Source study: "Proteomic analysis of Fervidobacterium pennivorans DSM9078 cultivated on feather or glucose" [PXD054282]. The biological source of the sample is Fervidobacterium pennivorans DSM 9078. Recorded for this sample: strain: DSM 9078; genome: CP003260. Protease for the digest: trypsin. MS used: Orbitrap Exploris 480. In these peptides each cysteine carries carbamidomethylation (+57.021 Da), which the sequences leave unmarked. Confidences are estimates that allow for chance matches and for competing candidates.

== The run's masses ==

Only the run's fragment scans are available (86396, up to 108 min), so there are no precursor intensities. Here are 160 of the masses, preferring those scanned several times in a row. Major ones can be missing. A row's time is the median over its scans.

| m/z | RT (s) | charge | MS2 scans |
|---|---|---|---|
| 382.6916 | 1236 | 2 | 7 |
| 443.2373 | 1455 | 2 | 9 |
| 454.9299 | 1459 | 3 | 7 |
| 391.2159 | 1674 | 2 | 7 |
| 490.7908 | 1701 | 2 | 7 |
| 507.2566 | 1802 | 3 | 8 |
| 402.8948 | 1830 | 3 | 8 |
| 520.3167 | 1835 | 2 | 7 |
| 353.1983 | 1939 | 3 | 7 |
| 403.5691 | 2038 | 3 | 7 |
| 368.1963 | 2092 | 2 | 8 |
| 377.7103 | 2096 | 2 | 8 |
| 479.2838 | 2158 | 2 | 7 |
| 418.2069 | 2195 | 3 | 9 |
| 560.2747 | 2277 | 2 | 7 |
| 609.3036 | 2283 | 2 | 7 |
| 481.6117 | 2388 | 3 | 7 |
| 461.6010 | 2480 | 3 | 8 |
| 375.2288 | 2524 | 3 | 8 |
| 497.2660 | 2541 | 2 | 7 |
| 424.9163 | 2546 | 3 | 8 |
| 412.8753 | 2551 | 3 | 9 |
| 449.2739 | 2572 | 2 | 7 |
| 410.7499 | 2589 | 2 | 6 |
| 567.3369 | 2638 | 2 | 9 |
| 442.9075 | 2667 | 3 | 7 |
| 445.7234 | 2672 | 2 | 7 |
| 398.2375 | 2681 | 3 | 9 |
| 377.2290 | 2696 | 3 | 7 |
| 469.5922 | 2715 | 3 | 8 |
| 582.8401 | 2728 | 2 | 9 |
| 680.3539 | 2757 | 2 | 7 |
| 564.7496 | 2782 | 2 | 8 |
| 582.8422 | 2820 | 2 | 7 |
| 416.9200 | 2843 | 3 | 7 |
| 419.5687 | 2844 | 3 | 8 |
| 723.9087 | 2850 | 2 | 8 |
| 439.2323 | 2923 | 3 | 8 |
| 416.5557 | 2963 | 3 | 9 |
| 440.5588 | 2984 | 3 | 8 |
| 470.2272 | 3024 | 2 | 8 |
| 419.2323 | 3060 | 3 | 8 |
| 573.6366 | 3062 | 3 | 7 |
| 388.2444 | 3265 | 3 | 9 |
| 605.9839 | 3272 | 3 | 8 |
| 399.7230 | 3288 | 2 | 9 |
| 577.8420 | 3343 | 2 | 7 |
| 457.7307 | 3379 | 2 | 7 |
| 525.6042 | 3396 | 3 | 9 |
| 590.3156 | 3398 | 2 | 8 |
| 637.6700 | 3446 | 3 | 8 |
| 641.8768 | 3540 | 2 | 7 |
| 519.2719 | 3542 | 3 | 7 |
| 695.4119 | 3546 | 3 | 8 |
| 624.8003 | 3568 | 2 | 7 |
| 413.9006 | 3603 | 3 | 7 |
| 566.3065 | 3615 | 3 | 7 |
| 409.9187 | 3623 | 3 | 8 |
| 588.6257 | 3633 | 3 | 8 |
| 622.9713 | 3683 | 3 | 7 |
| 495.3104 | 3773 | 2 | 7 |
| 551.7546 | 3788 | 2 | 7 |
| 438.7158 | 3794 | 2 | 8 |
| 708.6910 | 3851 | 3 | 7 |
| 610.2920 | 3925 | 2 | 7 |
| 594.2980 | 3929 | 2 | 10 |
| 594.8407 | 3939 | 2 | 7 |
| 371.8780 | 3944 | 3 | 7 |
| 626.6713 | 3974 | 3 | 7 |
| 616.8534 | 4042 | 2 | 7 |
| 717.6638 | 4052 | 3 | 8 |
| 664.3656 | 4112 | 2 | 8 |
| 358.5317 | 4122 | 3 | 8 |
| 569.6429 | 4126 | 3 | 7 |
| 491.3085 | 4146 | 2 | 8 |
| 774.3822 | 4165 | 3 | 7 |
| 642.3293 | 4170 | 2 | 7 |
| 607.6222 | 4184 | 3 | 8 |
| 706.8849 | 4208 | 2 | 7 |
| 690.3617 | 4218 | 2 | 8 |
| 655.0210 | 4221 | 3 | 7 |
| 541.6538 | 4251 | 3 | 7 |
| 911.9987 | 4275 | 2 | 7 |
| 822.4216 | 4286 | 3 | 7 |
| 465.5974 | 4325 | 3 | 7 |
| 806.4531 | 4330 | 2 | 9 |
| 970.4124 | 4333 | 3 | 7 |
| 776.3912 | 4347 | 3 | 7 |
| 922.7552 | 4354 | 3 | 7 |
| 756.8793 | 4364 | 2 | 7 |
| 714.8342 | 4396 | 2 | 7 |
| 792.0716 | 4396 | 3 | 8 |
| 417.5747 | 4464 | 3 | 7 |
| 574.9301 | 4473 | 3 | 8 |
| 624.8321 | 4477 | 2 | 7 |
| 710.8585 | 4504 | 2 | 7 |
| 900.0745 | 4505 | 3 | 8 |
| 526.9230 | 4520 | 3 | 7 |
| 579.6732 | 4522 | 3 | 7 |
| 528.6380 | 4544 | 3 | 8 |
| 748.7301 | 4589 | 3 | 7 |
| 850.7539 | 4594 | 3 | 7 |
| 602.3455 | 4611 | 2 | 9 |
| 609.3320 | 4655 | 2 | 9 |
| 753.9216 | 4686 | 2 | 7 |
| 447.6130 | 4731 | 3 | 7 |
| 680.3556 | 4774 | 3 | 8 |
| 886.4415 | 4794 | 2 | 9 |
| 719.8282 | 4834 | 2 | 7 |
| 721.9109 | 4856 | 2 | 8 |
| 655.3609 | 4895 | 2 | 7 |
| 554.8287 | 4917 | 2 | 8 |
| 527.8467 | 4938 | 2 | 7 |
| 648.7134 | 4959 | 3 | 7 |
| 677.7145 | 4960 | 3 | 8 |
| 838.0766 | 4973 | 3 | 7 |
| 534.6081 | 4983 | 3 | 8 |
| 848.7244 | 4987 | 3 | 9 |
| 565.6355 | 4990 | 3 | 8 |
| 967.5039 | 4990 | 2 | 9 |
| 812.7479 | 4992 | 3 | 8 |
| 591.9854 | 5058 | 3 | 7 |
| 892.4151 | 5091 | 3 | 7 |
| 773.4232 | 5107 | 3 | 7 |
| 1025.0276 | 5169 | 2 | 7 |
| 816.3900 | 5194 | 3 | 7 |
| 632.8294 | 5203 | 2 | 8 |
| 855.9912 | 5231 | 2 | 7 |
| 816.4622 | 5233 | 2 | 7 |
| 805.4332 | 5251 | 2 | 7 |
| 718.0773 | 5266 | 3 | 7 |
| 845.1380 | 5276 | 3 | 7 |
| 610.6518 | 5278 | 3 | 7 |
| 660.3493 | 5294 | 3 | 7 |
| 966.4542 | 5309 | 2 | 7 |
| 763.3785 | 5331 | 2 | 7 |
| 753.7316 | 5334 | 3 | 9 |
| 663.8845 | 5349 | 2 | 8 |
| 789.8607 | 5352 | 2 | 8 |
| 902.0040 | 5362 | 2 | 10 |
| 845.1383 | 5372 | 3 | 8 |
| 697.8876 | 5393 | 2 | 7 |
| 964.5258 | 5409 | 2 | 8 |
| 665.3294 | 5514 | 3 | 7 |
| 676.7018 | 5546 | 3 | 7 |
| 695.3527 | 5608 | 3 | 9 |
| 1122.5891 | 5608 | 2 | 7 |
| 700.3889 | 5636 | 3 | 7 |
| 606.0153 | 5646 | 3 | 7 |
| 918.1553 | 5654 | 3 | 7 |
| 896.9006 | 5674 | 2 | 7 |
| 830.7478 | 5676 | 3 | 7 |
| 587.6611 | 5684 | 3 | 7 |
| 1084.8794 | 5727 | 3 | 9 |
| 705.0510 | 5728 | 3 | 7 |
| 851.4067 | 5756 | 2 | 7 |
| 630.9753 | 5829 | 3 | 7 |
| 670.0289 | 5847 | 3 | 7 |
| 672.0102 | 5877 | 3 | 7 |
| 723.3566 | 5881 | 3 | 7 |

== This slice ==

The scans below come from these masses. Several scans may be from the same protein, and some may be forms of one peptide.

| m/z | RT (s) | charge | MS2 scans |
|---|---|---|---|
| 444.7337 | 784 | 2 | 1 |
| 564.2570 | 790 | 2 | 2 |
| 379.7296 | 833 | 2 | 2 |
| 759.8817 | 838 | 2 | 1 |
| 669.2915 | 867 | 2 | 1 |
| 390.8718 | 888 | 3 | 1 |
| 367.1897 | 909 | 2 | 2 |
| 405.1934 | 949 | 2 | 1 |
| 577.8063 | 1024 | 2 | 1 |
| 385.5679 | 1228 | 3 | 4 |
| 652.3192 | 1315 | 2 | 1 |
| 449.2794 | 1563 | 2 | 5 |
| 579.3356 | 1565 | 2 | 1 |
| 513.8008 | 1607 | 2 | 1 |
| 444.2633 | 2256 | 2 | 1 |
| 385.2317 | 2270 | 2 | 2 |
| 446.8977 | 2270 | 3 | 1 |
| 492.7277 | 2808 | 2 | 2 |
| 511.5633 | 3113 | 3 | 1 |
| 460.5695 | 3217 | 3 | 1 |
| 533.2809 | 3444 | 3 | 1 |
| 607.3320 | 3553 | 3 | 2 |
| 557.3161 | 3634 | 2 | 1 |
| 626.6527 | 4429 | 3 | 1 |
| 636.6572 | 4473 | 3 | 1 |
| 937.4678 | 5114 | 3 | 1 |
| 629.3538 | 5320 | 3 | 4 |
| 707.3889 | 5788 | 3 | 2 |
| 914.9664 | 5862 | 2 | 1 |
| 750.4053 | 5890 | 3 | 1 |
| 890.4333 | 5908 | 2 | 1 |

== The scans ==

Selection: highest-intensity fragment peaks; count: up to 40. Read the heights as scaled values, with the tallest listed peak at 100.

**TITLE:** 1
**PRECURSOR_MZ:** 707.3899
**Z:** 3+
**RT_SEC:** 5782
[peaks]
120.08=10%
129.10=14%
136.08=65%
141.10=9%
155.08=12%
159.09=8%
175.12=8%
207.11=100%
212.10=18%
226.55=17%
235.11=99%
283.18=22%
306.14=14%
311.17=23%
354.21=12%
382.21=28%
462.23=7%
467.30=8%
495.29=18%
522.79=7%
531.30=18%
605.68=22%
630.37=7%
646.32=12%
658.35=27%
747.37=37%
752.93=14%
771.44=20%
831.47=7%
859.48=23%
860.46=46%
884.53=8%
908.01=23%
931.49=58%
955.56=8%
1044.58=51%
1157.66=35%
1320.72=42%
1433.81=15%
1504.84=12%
Putative peptide: AYAPGGVALYILALTDNKNR
Estimated confidence: firm
Other contenders: none
Annotated peaks:
a2	207.11
b2	235.11
imm. Y	136.08
y8	931.49
y9	1044.58
y7	860.46
y11	1320.72
y6	747.37
y10	1157.66
internal PGGVA	382.21
y16++	859.48
y17++	908.01
internal PGGV	311.17
y17+++	605.68
y4	531.30
internal PGG	212.10
internal PGGVAL	495.29
y12	1433.81
y13++	752.93
b3	306.14
y5	646.32
y13	1504.84
internal PG	155.08
y1	175.12
y9++	522.79

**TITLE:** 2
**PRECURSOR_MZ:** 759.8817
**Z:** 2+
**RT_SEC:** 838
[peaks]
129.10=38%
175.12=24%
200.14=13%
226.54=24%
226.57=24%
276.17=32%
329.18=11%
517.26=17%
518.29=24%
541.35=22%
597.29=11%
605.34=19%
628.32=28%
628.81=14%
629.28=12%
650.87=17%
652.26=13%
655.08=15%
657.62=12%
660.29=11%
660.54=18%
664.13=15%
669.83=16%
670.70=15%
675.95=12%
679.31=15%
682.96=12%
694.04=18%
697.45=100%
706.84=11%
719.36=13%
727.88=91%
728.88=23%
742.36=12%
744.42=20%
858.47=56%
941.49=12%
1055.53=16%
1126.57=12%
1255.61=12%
Putative peptide: AKEANM[Oxidation]PKDTIER
Estimated confidence: good
Other contenders: none
Annotated peaks:
prec-CH4SO++	727.88
y7	858.47
y1	175.12
y4	518.29
b2	200.14
b3	329.18

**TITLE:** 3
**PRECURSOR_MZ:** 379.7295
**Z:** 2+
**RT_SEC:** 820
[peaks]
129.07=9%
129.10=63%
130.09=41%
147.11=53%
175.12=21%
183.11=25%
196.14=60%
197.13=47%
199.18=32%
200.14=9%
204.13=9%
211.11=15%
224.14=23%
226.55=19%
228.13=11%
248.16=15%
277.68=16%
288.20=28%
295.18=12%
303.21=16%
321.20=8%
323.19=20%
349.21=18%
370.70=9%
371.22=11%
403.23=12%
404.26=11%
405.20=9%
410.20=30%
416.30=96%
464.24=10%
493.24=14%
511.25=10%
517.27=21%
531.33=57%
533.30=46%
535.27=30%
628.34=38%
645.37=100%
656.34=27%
Putative peptide: unidentified

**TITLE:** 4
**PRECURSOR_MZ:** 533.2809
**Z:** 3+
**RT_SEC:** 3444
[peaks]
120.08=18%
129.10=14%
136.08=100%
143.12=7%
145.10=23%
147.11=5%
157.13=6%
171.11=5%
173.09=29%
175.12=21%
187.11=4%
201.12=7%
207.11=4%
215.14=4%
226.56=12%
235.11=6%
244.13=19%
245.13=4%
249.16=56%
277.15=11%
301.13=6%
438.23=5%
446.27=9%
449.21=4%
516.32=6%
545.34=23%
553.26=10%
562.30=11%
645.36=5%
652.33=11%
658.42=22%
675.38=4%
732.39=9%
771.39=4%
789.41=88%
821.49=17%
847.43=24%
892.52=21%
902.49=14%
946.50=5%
Putative peptide: YRELLGDVVDYQK
Estimated confidence: firm
Other contenders: none
Annotated peaks:
imm. Y	136.08
b7	847.43
y1-H2O	129.10
b4	562.30
y5	652.33
y4	553.26
y3	438.23
y1	147.11
b8	946.50
b5	675.38
b3	449.21
Likely interfering peptide: TAAYIVAISR [z=2] - b2 173.09, y1 175.12, b3 244.13, y4 446.27, y5 545.34, y6 658.42, y7 821.49, y8 892.52

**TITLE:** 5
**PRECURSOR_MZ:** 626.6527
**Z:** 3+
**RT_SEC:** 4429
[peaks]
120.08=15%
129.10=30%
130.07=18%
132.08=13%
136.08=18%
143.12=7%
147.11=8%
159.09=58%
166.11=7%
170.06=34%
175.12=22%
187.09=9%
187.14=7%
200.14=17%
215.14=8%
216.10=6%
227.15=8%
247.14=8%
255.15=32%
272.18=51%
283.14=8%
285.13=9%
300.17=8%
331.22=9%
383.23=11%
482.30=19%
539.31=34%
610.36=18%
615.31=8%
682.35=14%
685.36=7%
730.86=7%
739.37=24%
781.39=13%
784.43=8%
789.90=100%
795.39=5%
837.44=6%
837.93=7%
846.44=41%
Putative peptide: WLTNNGDYLVELERR
Estimated confidence: firm
Other contenders: none
Annotated peaks:
y13++	789.90
imm. W	159.09
a2	272.18
y14++	846.44
y8++	539.31
y12++	739.37
y1	175.12
imm. Y	136.08
y11++	682.35
y13-NH3++	781.39
y2	331.22
b2	300.17
y6-NH3	784.43
internal LT	215.14
internal LT-CO	187.14
y12-NH3++	730.86
y5-NH3	685.36
y14-NH3++	837.93
y2++	166.11
internal TN	216.10
y14-H2O++	837.44

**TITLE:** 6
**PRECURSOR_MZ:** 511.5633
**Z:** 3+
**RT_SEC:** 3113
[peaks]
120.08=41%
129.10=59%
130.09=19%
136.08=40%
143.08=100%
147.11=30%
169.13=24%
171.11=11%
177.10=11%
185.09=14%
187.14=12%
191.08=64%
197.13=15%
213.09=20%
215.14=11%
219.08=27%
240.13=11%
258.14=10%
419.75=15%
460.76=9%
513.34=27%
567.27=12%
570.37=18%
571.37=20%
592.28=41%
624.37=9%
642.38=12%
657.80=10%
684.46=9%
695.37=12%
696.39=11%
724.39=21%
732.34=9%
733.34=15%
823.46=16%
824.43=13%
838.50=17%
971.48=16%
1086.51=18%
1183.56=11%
Putative peptide: SMMPDFEKYQEK
Estimated confidence: firm
Other contenders: none
Annotated peaks:
a2	191.08
y1-H2O	129.10
y9++	592.28
imm. F	120.08
imm. Y	136.08
y1	147.11
b2	219.08
internal PD	213.09
y1-NH3	130.09
y8	1086.51
y7	971.48
internal PD-CO	185.09
y5	695.37
y9	1183.56
y2-H2O	258.14
y10++	657.80

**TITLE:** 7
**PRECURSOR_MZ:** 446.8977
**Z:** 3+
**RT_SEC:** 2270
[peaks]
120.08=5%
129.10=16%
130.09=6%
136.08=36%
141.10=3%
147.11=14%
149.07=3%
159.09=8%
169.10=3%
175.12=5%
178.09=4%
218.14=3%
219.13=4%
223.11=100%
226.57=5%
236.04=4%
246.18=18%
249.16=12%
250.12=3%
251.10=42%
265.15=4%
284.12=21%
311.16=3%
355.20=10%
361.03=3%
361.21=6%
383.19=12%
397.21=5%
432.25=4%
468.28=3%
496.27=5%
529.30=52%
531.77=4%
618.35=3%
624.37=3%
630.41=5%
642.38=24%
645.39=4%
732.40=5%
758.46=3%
Putative peptide: YIGSWNSDKIR
Estimated confidence: good
Other contenders: none
Annotated peaks:
imm. Y	136.08
a2	249.16
imm. W	159.09
y1	175.12
y6	732.40
y9++	531.77
y5	618.35
Likely interfering peptide: SYLPADVK [z=2] - y1 147.11, y2 246.18, b2 251.10, y3 361.21, y4 432.25, y5 529.30, y6 642.38

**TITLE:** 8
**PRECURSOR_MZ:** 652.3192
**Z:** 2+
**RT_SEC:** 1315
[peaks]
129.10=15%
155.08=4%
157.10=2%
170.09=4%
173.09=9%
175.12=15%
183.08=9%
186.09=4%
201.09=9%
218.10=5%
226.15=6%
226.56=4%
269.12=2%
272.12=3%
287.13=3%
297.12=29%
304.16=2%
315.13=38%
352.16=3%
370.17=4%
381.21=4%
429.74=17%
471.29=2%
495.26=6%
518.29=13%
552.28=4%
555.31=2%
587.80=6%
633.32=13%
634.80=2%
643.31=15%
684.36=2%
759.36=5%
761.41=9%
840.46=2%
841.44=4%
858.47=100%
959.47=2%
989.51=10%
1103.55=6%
Compared with scan 2, this peptide measures about 215.12 Da lighter. The peaks in common include that scan's y1, y4 and y7.
Putative peptide: EANMPKDTIER
Estimated confidence: firm
Other contenders: none
Annotated peaks:
y7	858.47
b3	315.13
b3-H2O	297.12
y7++	429.74
y1	175.12
prec-H2O++	643.31
y4	518.29
y5	633.32
y8	989.51
y6	761.41
b2	201.09
b2-H2O	183.08
a2	173.09
y9	1103.55
internal PK	226.15
y10++	587.80
y8++	495.26
internal AN	186.09
y7-NH3	841.44
y9++	552.28
y6++	381.21
a3	287.13
y2	304.16
internal PKDTI	555.31
y7-H2O	840.46

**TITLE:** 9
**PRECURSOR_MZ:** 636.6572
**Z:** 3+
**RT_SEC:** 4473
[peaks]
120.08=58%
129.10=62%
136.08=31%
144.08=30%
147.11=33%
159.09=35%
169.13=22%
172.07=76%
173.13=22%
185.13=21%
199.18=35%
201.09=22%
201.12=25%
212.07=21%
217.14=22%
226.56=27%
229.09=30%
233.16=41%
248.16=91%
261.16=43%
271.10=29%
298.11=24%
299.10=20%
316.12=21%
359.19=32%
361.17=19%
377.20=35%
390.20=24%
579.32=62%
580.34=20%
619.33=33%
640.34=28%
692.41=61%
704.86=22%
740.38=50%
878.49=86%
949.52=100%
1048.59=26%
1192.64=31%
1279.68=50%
Putative peptide: NGGSLAESGSVAWIFERK
Estimated confidence: firm
Other contenders: none
Annotated peaks:
y7	949.52
y6	878.49
b2	172.07
y4	579.32
y1-H2O	129.10
y5	692.41
imm. F	120.08
y13++	740.38
y11	1279.68
internal IF	261.16
internal IF-CO	233.16
imm. W	159.09
y1	147.11
y10	1192.64
a2	144.08
b3	229.09
y11++	640.34
y8	1048.59
internal SL	201.12
internal IFE	390.20
b4-H2O	298.11
internal AE	201.09
internal SL-CO	173.13
y12++	704.86
internal LA	185.13
b3-NH3	212.07
b4	316.12
b4-NH3	299.10

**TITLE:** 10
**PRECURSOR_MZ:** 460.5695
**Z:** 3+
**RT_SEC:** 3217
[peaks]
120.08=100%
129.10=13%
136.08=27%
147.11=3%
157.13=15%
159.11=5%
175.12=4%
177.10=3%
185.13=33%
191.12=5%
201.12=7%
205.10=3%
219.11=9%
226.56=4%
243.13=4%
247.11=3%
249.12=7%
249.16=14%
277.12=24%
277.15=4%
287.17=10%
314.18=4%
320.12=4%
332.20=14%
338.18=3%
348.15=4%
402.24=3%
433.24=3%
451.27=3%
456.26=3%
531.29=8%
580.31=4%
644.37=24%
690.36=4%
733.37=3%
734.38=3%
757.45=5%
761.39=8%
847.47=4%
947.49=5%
Putative peptide: FGDISVASFHATK
Estimated confidence: firm
Other contenders: none
Annotated peaks:
imm. F	120.08
y1-H2O	129.10
y7	761.39
y9	947.49
b3	320.12
b2	205.10
y1	147.11
y4	456.26
a2	177.10

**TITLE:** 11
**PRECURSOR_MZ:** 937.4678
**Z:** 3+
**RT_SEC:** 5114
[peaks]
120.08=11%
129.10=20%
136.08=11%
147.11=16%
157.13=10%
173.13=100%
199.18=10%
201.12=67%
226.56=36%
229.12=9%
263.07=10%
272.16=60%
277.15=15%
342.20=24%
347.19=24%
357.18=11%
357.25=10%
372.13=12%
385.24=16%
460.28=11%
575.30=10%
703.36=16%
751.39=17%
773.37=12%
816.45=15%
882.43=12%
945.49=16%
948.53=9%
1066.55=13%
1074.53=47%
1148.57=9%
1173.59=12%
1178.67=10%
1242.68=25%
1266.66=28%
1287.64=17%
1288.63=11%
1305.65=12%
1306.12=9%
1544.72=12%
Putative peptide: TVAIMPVHVFGNPCNVEEIQDIAEK
Estimated confidence: firm
Other contenders: none
Annotated peaks:
a2	173.13
b2	201.12
b3	272.16
y9	1074.53
b12	1266.66
y3	347.19
y1-H2O	129.10
y11	1287.64
y6	703.36
b4	385.24
y1	147.11
y8	945.49
y7	816.45
y10	1173.59
y13	1544.72
y23++	1305.65
internal NPC	372.13
y4	460.28
internal IQD	357.18
imm. F	120.08
a4	357.25
y5	575.30
internal VE	229.12
b9	948.53

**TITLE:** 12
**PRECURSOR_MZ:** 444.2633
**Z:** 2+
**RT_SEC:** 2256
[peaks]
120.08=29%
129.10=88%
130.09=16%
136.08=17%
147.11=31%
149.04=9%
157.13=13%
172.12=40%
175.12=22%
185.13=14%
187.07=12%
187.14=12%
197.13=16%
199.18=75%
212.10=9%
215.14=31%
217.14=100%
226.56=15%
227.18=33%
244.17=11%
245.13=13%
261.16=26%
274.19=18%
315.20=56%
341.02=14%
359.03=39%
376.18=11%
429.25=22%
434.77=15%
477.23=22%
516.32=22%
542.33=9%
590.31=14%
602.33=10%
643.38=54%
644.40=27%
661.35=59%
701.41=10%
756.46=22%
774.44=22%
Putative peptide: ILALTDNK
Estimated confidence: firm
Other contenders: none
Annotated peaks:
y1-H2O	129.10
a2	199.18
y6	661.35
b2	227.18
y1	147.11
y2	261.16
y4	477.23
y7	774.44
y1-NH3	130.09
y5	590.31
y3	376.18

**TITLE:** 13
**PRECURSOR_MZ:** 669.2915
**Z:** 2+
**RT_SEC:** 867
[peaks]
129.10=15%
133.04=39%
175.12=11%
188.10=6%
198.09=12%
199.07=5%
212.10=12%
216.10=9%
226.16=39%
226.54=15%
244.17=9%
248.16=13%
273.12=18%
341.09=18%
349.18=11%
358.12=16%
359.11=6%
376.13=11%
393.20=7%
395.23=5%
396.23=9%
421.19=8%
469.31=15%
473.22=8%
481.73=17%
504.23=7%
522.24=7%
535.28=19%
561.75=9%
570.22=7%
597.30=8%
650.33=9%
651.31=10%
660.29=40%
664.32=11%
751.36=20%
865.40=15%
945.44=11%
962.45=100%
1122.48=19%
Putative peptide: QSCPNSESVSSR
Estimated confidence: firm
Other contenders: none
Annotated peaks:
y9	962.45
prec-H2O++	660.29
imm. C(cam)	133.04
y7	751.36
y10	1122.48
y5	535.28
y9++	481.73
b3-H2O	358.12
y8	865.40
b2-H2O	198.09
internal PN	212.10
y3	349.18
b3	376.13
y1	175.12
y9-NH3	945.44
y6	664.32
y10++	561.75
b2	216.10
y9-NH3++	473.22
a2	188.10
b3-NH3	359.11
b2-NH3	199.07

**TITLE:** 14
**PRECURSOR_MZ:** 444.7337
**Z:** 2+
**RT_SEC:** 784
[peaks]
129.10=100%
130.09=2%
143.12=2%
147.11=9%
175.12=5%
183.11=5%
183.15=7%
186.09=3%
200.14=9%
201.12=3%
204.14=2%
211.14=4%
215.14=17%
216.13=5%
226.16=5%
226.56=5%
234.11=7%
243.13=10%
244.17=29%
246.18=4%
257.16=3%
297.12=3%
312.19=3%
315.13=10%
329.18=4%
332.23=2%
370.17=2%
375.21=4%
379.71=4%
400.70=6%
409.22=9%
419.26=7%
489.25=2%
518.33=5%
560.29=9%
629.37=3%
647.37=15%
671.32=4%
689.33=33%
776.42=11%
Putative peptide: AKEANMPK
Estimated confidence: firm
Other contenders: none
Annotated peaks:
y1-H2O	129.10
y6	689.33
y2	244.17
internal EAN	315.13
b2	200.14
y7++	409.22
y5	560.29
y1	147.11
y7-NH3++	400.70
y2-H2O	226.16
b2-NH3	183.11
y3	375.21
y6-H2O	671.32
b3	329.18
internal EAN-H2O	297.12
y4	489.25
y1-NH3	130.09
Likely interfering peptide: LEEVSKGK [z=2] - y2 204.14, b2 243.13, y3 332.23, y4 419.26, y5 518.33, y6 647.37, y7 776.42

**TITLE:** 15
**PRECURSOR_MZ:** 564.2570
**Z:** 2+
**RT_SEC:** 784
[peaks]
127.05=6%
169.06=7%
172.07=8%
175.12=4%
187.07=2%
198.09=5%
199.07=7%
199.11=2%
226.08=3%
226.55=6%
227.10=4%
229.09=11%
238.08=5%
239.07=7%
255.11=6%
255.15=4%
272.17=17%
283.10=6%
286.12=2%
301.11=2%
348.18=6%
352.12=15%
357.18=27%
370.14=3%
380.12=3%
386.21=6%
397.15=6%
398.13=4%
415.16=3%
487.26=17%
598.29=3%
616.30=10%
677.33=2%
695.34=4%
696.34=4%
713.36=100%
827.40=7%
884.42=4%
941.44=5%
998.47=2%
Putative peptide: EGGGNPETNPR
Estimated confidence: firm
Other contenders: none
Annotated peaks:
y6	713.36
y6++	357.18
y2	272.17
y4	487.26
internal GGN	229.09
y5	616.30
internal GN	172.07
b2-H2O	169.06
y7	827.40
y3	386.21
b4-H2O	283.10
y6-H2O++	348.18
b5-H2O	397.15
y9	941.44
internal PE	227.10
y6-NH3	696.34
b5-NH3	398.13
y1	175.12
y2-NH3	255.15
y8	884.42
y6-H2O	695.34
y5-H2O	598.29
b5	415.16
b3-H2O	226.08
internal GGGN	286.12
b2	187.07
y10	998.47
b4	301.11
internal PE-CO	199.11

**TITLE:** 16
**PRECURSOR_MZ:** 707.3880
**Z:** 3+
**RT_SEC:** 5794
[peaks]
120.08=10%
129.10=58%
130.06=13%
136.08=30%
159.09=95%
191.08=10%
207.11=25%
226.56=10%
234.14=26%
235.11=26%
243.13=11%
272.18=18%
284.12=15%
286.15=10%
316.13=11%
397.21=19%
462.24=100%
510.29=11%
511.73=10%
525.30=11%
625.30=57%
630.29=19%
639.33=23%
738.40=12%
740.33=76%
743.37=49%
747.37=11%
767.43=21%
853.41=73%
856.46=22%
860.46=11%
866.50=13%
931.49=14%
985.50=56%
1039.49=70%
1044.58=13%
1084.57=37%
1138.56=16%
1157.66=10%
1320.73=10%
Same precursor as scan 1 and at about the same time. Recurring here: scan 1's b2, y6, y7, y8, y9, y10 and y11.
Putative peptide: AYAPGGVALYILALTDNKNR
Estimated confidence: good
Other contenders: none
Annotated peaks:
imm. Y	136.08
b2	235.11
a2	207.11
y8	931.49
y9	1044.58
y7	860.46
y6	747.37
y10	1157.66
y11	1320.73

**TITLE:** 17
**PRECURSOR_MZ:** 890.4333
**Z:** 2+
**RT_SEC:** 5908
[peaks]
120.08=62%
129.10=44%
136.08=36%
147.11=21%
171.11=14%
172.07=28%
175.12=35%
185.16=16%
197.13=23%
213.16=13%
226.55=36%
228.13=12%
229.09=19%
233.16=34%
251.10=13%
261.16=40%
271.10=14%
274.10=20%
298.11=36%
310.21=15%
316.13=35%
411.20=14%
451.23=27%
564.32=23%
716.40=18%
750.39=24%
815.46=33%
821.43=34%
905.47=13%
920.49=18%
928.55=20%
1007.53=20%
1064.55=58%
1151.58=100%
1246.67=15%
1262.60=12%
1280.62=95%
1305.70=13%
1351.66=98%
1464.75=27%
Relative to scan 9, the neutral mass is about 128.10 Da lighter. Recurring here: that scan's b2, b3 and b4. Shifted by that mass: scan 9's y4 to 451.23 (y3 here), y5 to 564.32 (y4 here), y6 to 750.39 (y5 here), y7 to 821.43 (y6 here), y8 to 920.49 (y7 here).
Putative peptide: NGGSLAESGSVAWIFER
Estimated confidence: firm
Other contenders: none
Annotated peaks:
y10	1151.58
y12	1351.66
y11	1280.62
imm. F	120.08
y9	1064.55
internal IF	261.16
b4-H2O	298.11
y1	175.12
b4	316.13
internal IF-CO	233.16
y6	821.43
b2	172.07
y3	451.23
y13	1464.75
y5	750.39
y4	564.32
y8	1007.53
internal ESG	274.10
b3	229.09
y7	920.49
b5-H2O	411.20
internal VA	171.11

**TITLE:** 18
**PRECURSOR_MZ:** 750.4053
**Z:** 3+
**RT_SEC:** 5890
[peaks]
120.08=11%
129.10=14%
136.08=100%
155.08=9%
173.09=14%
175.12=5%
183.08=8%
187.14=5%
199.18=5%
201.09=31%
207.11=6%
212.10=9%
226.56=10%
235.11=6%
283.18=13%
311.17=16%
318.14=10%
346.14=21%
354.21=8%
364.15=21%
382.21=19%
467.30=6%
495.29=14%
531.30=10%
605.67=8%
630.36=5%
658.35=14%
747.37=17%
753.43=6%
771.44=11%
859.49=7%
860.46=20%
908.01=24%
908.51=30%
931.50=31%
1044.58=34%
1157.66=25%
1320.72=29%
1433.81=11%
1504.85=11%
Against scan 1, the neutral mass is about 129.05 Da heavier. The peaks in common include scan 1's y8, y9, y10, y11, y12, y13, y16++ and y17++. Moved by the same mass: scan 1's b2 to 364.15 (b3 here).
Putative peptide: EAYAPGGVALYILALTDNKNR
Estimated confidence: firm
Other contenders: none
Annotated peaks:
imm. Y	136.08
y9	1044.58
y8	931.50
b2	201.09
y17++ iso1	908.51
y11	1320.72
y10	1157.66
y17++	908.01
b3-H2O	346.14
b3	364.15
y7	860.46
internal PGGVA	382.21
y6	747.37
internal PGGV	311.17
internal PGGVAL	495.29
a2	173.09
y13	1504.85
y12	1433.81
y4	531.30
internal PG	155.08
internal PGG	212.10
b2-H2O	183.08
y16++	859.49
internal AY-CO	207.11
internal AY	235.11
y1	175.12

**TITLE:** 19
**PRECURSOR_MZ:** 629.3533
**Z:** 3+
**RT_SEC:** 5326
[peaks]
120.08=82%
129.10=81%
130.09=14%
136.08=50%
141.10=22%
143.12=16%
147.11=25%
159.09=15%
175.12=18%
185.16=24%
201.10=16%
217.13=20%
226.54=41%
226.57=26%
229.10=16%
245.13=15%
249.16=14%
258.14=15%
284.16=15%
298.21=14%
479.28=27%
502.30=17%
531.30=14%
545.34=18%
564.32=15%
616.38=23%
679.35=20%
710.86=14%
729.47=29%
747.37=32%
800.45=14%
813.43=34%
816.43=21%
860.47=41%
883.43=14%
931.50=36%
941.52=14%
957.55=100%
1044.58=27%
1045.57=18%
Against scan 16, the neutral mass is about 234.10 Da lighter. Recurring here: scan 16's y6, y7, y8 and y9.
Putative peptide: APGGVALYILALTDNKNR
Estimated confidence: good
Other contenders: none
Annotated peaks:
imm. Y	136.08
y7	860.47
y8	931.50
y6	747.37
y9	1044.58
a2	141.10
y1	175.12
y4	531.30
internal ILA	298.21

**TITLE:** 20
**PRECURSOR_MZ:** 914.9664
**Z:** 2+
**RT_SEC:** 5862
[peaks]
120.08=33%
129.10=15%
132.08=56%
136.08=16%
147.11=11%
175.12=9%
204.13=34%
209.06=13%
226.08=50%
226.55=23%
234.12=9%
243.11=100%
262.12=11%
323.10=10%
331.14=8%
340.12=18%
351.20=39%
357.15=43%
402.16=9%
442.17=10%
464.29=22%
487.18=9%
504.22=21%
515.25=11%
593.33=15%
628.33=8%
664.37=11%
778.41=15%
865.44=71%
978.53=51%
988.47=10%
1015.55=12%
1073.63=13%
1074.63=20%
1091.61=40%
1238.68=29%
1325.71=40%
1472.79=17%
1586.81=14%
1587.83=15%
Putative peptide: NQNFSFLISNAELFGK
Estimated confidence: firm
Other contenders: none
Annotated peaks:
b2	243.11
y8	865.44
y9	978.53
b2-NH3	226.08
b3	357.15
y12	1325.71
y10	1091.61
y3	351.20
y2	204.13
imm. F	120.08
y11	1238.68
y4	464.29
b4	504.22
b3-NH3	340.12
y13	1472.79
y7	778.41
y14 iso1	1587.83
y5	593.33
y1-H2O	129.10
y14	1586.81
y6	664.37
y1	147.11
internal NF	262.12
internal SNAE	402.16
internal NF-CO	234.12

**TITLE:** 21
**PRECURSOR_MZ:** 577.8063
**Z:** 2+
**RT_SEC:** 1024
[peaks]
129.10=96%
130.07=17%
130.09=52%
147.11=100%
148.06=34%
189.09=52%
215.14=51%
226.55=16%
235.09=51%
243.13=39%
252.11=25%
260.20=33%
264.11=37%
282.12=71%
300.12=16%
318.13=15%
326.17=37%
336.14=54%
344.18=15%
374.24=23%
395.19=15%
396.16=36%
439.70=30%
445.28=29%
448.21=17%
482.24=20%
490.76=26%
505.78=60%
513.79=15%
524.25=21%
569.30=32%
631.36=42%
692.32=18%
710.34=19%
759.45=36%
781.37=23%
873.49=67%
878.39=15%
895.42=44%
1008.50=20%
Putative peptide: SGHNKWANIK
Estimated confidence: firm
Other contenders: none
Annotated peaks:
y1	147.11
y1-H2O	129.10
b3	282.12
y7	873.49
y8++	505.78
y1-NH3	130.09
b8	895.42
y5	631.36
b3-H2O	264.11
y6	759.45
b4	396.16
y2	260.20
prec-NH3++	569.30
b8-NH3++	439.70
y4	445.28
internal HN	252.11
b7	781.37
y3	374.24
b5	524.25
b9	1008.50
b6	710.34
b6-H2O	692.32
b8++	448.21
b8-NH3	878.39

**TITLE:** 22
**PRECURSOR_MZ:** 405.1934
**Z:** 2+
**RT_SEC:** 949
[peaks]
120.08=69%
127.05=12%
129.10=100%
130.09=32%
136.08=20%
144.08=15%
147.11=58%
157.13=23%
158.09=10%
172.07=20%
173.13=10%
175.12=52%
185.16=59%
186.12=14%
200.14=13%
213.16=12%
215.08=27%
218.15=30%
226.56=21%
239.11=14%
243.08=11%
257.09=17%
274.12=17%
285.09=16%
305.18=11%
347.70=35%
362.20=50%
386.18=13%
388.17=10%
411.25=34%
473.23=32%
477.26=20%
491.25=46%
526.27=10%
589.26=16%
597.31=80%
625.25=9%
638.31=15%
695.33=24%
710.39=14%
Putative peptide: NGFEGSAK
Estimated confidence: firm
Other contenders: none
Annotated peaks:
y1-H2O	129.10
imm. F	120.08
y1	147.11
y4	362.20
y5	491.25
y5-H2O	473.23
y1-NH3	130.09
y2	218.15
y7	695.33
b2	172.07
a2	144.08
y6	638.31
y2-H2O	200.14
y3	305.18

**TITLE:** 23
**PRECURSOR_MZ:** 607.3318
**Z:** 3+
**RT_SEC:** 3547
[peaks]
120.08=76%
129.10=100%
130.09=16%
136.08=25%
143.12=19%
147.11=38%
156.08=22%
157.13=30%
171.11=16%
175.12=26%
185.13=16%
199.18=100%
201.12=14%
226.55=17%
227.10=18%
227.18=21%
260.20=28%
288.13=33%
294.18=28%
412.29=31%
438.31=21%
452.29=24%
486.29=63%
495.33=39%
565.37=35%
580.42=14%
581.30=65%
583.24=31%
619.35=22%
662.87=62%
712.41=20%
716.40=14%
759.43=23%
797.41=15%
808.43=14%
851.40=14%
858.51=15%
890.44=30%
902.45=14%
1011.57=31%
Putative peptide: no peptide assigned

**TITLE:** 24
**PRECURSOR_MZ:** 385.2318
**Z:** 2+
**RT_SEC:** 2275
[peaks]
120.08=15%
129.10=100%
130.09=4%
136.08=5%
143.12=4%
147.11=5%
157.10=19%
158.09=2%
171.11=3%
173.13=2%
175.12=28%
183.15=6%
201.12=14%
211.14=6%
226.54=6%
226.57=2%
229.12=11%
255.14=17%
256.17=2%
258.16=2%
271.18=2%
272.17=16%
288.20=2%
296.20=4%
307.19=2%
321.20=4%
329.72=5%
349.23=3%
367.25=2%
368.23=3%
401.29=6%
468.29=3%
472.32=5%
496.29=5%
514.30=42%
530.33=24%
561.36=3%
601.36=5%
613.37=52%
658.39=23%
Putative peptide: GVVEIPR
Estimated confidence: speculative
Other contenders: none
Annotated peaks:
a2	129.10
y5	613.37
y4	514.30
y1	175.12
b2	157.10
y2-NH3	255.14
y2	272.17
internal VE-CO	201.12
internal VE	229.12
internal IP-CO	183.15
internal IP	211.14
y4-H2O	496.29
y3-NH3	368.23
y1-NH3	158.09
b3	256.17
y3-H2O	367.25
y5++	307.19

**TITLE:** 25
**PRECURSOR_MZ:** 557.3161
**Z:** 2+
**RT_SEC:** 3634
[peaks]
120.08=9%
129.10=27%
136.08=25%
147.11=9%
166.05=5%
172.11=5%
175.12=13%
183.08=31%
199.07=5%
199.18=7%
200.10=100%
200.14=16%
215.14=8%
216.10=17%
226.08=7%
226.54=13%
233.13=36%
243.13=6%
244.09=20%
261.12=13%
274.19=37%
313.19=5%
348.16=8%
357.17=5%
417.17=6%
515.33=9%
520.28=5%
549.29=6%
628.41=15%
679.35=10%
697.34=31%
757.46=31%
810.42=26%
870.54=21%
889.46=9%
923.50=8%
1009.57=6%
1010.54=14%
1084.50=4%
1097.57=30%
Putative peptide: NEIEIVQLR
Estimated confidence: firm
Other contenders: none
Annotated peaks:
y6	757.46
y7	870.54
b2	244.09
a2	216.10
y5	628.41
y1	175.12
y4	515.33
b2-H2O	226.08
b3	357.17
Likely interfering peptide: AQIPYSSLLGNHDVR [z=3] - b2 200.10, y2 274.19, b3 313.19, y6 697.34, y7 810.42, y8 923.50, y9 1010.54, y10 1097.57

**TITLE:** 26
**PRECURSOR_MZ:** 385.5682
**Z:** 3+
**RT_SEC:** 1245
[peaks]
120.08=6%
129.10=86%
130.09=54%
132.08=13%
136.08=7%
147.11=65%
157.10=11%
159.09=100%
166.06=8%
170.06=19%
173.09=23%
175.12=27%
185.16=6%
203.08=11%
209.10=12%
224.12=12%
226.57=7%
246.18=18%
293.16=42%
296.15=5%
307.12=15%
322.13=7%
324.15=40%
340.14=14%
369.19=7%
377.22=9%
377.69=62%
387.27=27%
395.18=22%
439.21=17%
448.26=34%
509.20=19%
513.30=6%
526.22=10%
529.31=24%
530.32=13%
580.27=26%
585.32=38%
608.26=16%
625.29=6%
Putative peptide: KGVVEIPREK
Estimated confidence: good
Other contenders: none
Annotated peaks:
y1-H2O	129.10
y1	147.11
y1-NH3	130.09
y4	529.31
b5	513.30

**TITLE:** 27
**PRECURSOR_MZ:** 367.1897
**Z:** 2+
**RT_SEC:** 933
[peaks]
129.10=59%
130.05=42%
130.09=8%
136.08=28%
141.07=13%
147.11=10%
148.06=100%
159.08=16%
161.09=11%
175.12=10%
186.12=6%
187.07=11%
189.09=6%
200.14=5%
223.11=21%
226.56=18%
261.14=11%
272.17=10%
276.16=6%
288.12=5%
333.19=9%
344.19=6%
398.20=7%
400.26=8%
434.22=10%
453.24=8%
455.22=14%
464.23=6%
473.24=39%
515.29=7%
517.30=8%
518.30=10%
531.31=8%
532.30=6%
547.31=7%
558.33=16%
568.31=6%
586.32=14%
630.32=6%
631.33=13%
Putative peptide: KGTGELE
Estimated confidence: good
Other contenders: none
Annotated peaks:
y1	148.06
y1-H2O	130.05
b5	473.24
a6	558.33
b6	586.32
b5-H2O	455.22
y2	261.14
b2	186.12
b4	344.19
b6-H2O	568.31
internal TGE	288.12

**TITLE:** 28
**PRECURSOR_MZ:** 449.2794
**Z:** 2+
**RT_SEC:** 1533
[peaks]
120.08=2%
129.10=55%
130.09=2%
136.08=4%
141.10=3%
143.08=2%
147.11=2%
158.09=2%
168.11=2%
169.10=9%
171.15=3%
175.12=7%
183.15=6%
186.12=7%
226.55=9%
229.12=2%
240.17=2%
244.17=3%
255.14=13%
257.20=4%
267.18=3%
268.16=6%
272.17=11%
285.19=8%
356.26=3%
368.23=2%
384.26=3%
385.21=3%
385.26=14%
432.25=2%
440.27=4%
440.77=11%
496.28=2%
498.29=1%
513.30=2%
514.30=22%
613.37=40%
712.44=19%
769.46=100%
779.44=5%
Putative peptide: KGVVEIPR
Estimated confidence: firm
Other contenders: none
Annotated peaks:
y7	769.46
y5	613.37
y4	514.30
y6	712.44
y3	385.26
y2-NH3	255.14
prec-NH3++	440.77
y2	272.17
b2-NH3	169.10
b3	285.19
b2	186.12
y1	175.12
b3-NH3	268.16
prec-H2O++	440.27
a3	257.20
b3-H2O	267.18
a4	356.26
internal GVVE	385.21
b4	384.26
b5	513.30
b2-H2O	168.11
internal VE	229.12
y1-NH3	158.09
y3-NH3	368.23

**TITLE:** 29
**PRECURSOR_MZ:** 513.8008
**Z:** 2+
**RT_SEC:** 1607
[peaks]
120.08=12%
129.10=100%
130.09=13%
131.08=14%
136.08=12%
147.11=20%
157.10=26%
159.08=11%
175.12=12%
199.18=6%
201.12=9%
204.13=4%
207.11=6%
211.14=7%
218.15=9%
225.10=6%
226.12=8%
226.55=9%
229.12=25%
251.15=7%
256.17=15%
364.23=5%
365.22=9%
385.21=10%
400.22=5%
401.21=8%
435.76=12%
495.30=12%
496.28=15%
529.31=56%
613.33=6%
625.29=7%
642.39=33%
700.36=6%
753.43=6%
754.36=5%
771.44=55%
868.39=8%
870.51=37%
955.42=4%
Relative to scan 26, this peptide measures about 128.10 Da lighter. Recurring here: scan 26's y1 and y4. Shifted by that mass: scan 26's b5 to 385.21 (b4 here).
Putative peptide: GVVEIPREK
Estimated confidence: firm
Other contenders: none
Annotated peaks:
a2	129.10
y4	529.31
y6	771.44
y7	870.51
y5	642.39
b2	157.10
internal VE	229.12
y1	147.11
b3	256.17
y1-NH3	130.09
y7++	435.76
b4	385.21
internal VE-CO	201.12
internal IP	211.14
y6-H2O	753.43

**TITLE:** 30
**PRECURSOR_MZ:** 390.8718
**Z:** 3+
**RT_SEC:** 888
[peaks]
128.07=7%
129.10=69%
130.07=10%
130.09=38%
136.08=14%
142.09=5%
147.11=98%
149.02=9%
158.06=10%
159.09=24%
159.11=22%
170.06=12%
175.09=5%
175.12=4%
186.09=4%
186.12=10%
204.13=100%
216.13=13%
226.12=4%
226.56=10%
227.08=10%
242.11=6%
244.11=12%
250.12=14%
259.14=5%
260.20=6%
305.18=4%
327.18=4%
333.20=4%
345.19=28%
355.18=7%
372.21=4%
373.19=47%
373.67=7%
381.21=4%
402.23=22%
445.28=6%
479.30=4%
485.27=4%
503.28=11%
Putative peptide: SGHNKW[Oxidation]ANIK
Estimated confidence: speculative
Other contenders: none
Annotated peaks:
y1	147.11
y1-H2O	129.10
y1-NH3	130.09
imm. W	159.09
y2	260.20
y4	445.28

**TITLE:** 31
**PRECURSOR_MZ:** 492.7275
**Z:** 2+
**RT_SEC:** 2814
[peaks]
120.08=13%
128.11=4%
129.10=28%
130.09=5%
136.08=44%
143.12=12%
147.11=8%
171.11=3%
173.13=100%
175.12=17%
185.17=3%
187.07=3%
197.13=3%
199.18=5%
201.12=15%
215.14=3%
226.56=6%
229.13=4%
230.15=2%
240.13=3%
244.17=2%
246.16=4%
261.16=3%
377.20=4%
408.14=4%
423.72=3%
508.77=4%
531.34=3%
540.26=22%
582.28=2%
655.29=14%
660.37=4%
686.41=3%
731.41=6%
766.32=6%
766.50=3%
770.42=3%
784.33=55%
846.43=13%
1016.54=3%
Putative peptide: none found

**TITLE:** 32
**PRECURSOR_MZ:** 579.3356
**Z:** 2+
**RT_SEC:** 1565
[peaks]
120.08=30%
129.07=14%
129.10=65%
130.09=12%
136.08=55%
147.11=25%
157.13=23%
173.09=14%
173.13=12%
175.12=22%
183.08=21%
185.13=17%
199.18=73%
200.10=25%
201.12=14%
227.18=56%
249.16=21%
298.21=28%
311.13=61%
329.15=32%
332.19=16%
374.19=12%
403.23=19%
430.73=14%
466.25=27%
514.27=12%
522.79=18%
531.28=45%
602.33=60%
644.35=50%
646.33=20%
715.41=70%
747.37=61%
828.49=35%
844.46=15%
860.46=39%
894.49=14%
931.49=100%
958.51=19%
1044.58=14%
Relative to scan 12, this peptide measures about 270.14 Da heavier. Recurring here: that scan's b2. Moved by the same mass: scan 12's y3 to 646.33 (y5 here), y4 to 747.37 (y6 here), y5 to 860.46 (y7 here), y6 to 931.49 (y8 here), y7 to 1044.58 (y9 here).
Putative peptide: ILALTDNKNR
Estimated confidence: firm
Other contenders: none
Annotated peaks:
y8	931.49
a2	199.18
y6	747.37
b2	227.18
y7	860.46
b3	298.21
y8++	466.25
y1	175.12
y5	646.33
y9++	522.79
y7++	430.73
y9	1044.58
y6++	374.19
y4-NH3	514.27

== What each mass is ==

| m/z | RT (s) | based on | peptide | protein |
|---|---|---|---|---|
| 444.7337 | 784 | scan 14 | AKEANMPK | Probable transcriptional regulatory protein Ferpe_1384 (H9UD65) |
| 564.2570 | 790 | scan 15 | EGGGNPETNPR | Probable transcriptional regulatory protein Ferpe_1384 (H9UD65) |
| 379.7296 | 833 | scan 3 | unassigned | - |
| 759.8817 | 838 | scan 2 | AKEANM[Oxidation]PKDTIER | Probable transcriptional regulatory protein Ferpe_1384 (H9UD65) |
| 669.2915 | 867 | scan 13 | QSCPNSESVSSR | PLP-dependent enzyme possibly involved in cell wall biogenesis (H9U9T3) |
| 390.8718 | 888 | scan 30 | SGHNKW[Oxidation]ANIK (only a guess) | Probable transcriptional regulatory protein Ferpe_1384 (H9UD65), if the peptide is right |
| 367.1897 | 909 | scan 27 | KGTGELE | Probable transcriptional regulatory protein Ferpe_1384 (H9UD65) |
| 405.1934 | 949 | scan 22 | NGFEGSAK | Probable transcriptional regulatory protein Ferpe_1384 (H9UD65) |
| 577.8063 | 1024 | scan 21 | SGHNKWANIK | Probable transcriptional regulatory protein Ferpe_1384 (H9UD65) |
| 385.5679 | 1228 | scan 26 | KGVVEIPREK | Probable transcriptional regulatory protein Ferpe_1384 (H9UD65) |
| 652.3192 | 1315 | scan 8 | EANMPKDTIER | Probable transcriptional regulatory protein Ferpe_1384 (H9UD65) |
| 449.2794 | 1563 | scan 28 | KGVVEIPR | Probable transcriptional regulatory protein Ferpe_1384 (H9UD65) |
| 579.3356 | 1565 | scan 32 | ILALTDNKNR | Probable transcriptional regulatory protein Ferpe_1384 (H9UD65) |
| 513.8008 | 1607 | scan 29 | GVVEIPREK | Probable transcriptional regulatory protein Ferpe_1384 (H9UD65) |
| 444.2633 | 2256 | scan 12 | ILALTDNK | Probable transcriptional regulatory protein Ferpe_1384 (H9UD65) |
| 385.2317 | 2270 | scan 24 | GVVEIPR (only a guess) | Probable transcriptional regulatory protein Ferpe_1384 (H9UD65), if the peptide is right |
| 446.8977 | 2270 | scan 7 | YIGSWNSDKIR | Uncharacterized protein (A0A172T3B8) |
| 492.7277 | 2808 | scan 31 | unassigned | - |
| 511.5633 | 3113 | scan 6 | SMMPDFEKYQEK | PLP-dependent enzyme possibly involved in cell wall biogenesis (H9U9T3) |
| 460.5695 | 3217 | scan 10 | FGDISVASFHATK | PLP-dependent enzyme possibly involved in cell wall biogenesis (H9U9T3) |
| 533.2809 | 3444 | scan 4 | YRELLGDVVDYQK | PLP-dependent enzyme possibly involved in cell wall biogenesis (H9U9T3) |
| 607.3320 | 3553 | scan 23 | unassigned | - |
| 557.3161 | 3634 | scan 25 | NEIEIVQLR | Uncharacterized protein (A0A172T3B8) |
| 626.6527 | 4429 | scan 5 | WLTNNGDYLVELERR | PLP-dependent enzyme possibly involved in cell wall biogenesis (H9U9T3) |
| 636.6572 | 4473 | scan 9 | NGGSLAESGSVAWIFERK | Probable transcriptional regulatory protein Ferpe_1384 (H9UD65) |
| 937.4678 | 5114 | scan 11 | TVAIMPVHVFGNPCNVEEIQDIAEK | PLP-dependent enzyme possibly involved in cell wall biogenesis (H9U9T3) |
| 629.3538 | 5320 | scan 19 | APGGVALYILALTDNKNR | Probable transcriptional regulatory protein Ferpe_1384 (H9UD65) |
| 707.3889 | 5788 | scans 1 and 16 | AYAPGGVALYILALTDNKNR | Probable transcriptional regulatory protein Ferpe_1384 (H9UD65) |
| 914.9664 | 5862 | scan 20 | NQNFSFLISNAELFGK | Uncharacterized protein (A0A172T3B8) |
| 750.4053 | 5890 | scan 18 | EAYAPGGVALYILALTDNKNR | Probable transcriptional regulatory protein Ferpe_1384 (H9UD65) |
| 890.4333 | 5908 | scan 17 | NGGSLAESGSVAWIFER | Probable transcriptional regulatory protein Ferpe_1384 (H9UD65) |

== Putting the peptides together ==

- Scans 1, 2, 8, 9, 12, 14, 15, 16, 17, 18, 19, 21, 22, 26, 27, 28, 29 and 32: 17 peptides of Probable transcriptional regulatory protein Ferpe_1384 (Ferpe_1384, H9UD65). These scans cover residues 2-11, 38-48, 56-68, 72-78, 88-108, 120-146 and 190-197 of its 252 residues. Scans 24 and 30 may belong here too.
- Scans 4, 5, 6, 10, 11 and 13: 6 peptides of PLP-dependent enzyme possibly involved in cell wall biogenesis (Ferpe_0116, H9U9T3). These scans cover residues 7-18, 27-41, 121-145, 170-182, 255-267 and 319-330 of its 359 residues.
- Scans 7, 20 and 25: 3 peptides of Uncharacterized protein (JM64_04625, A0A172T3B8). These scans cover residues 55-63 and 71-97 of its 140 residues.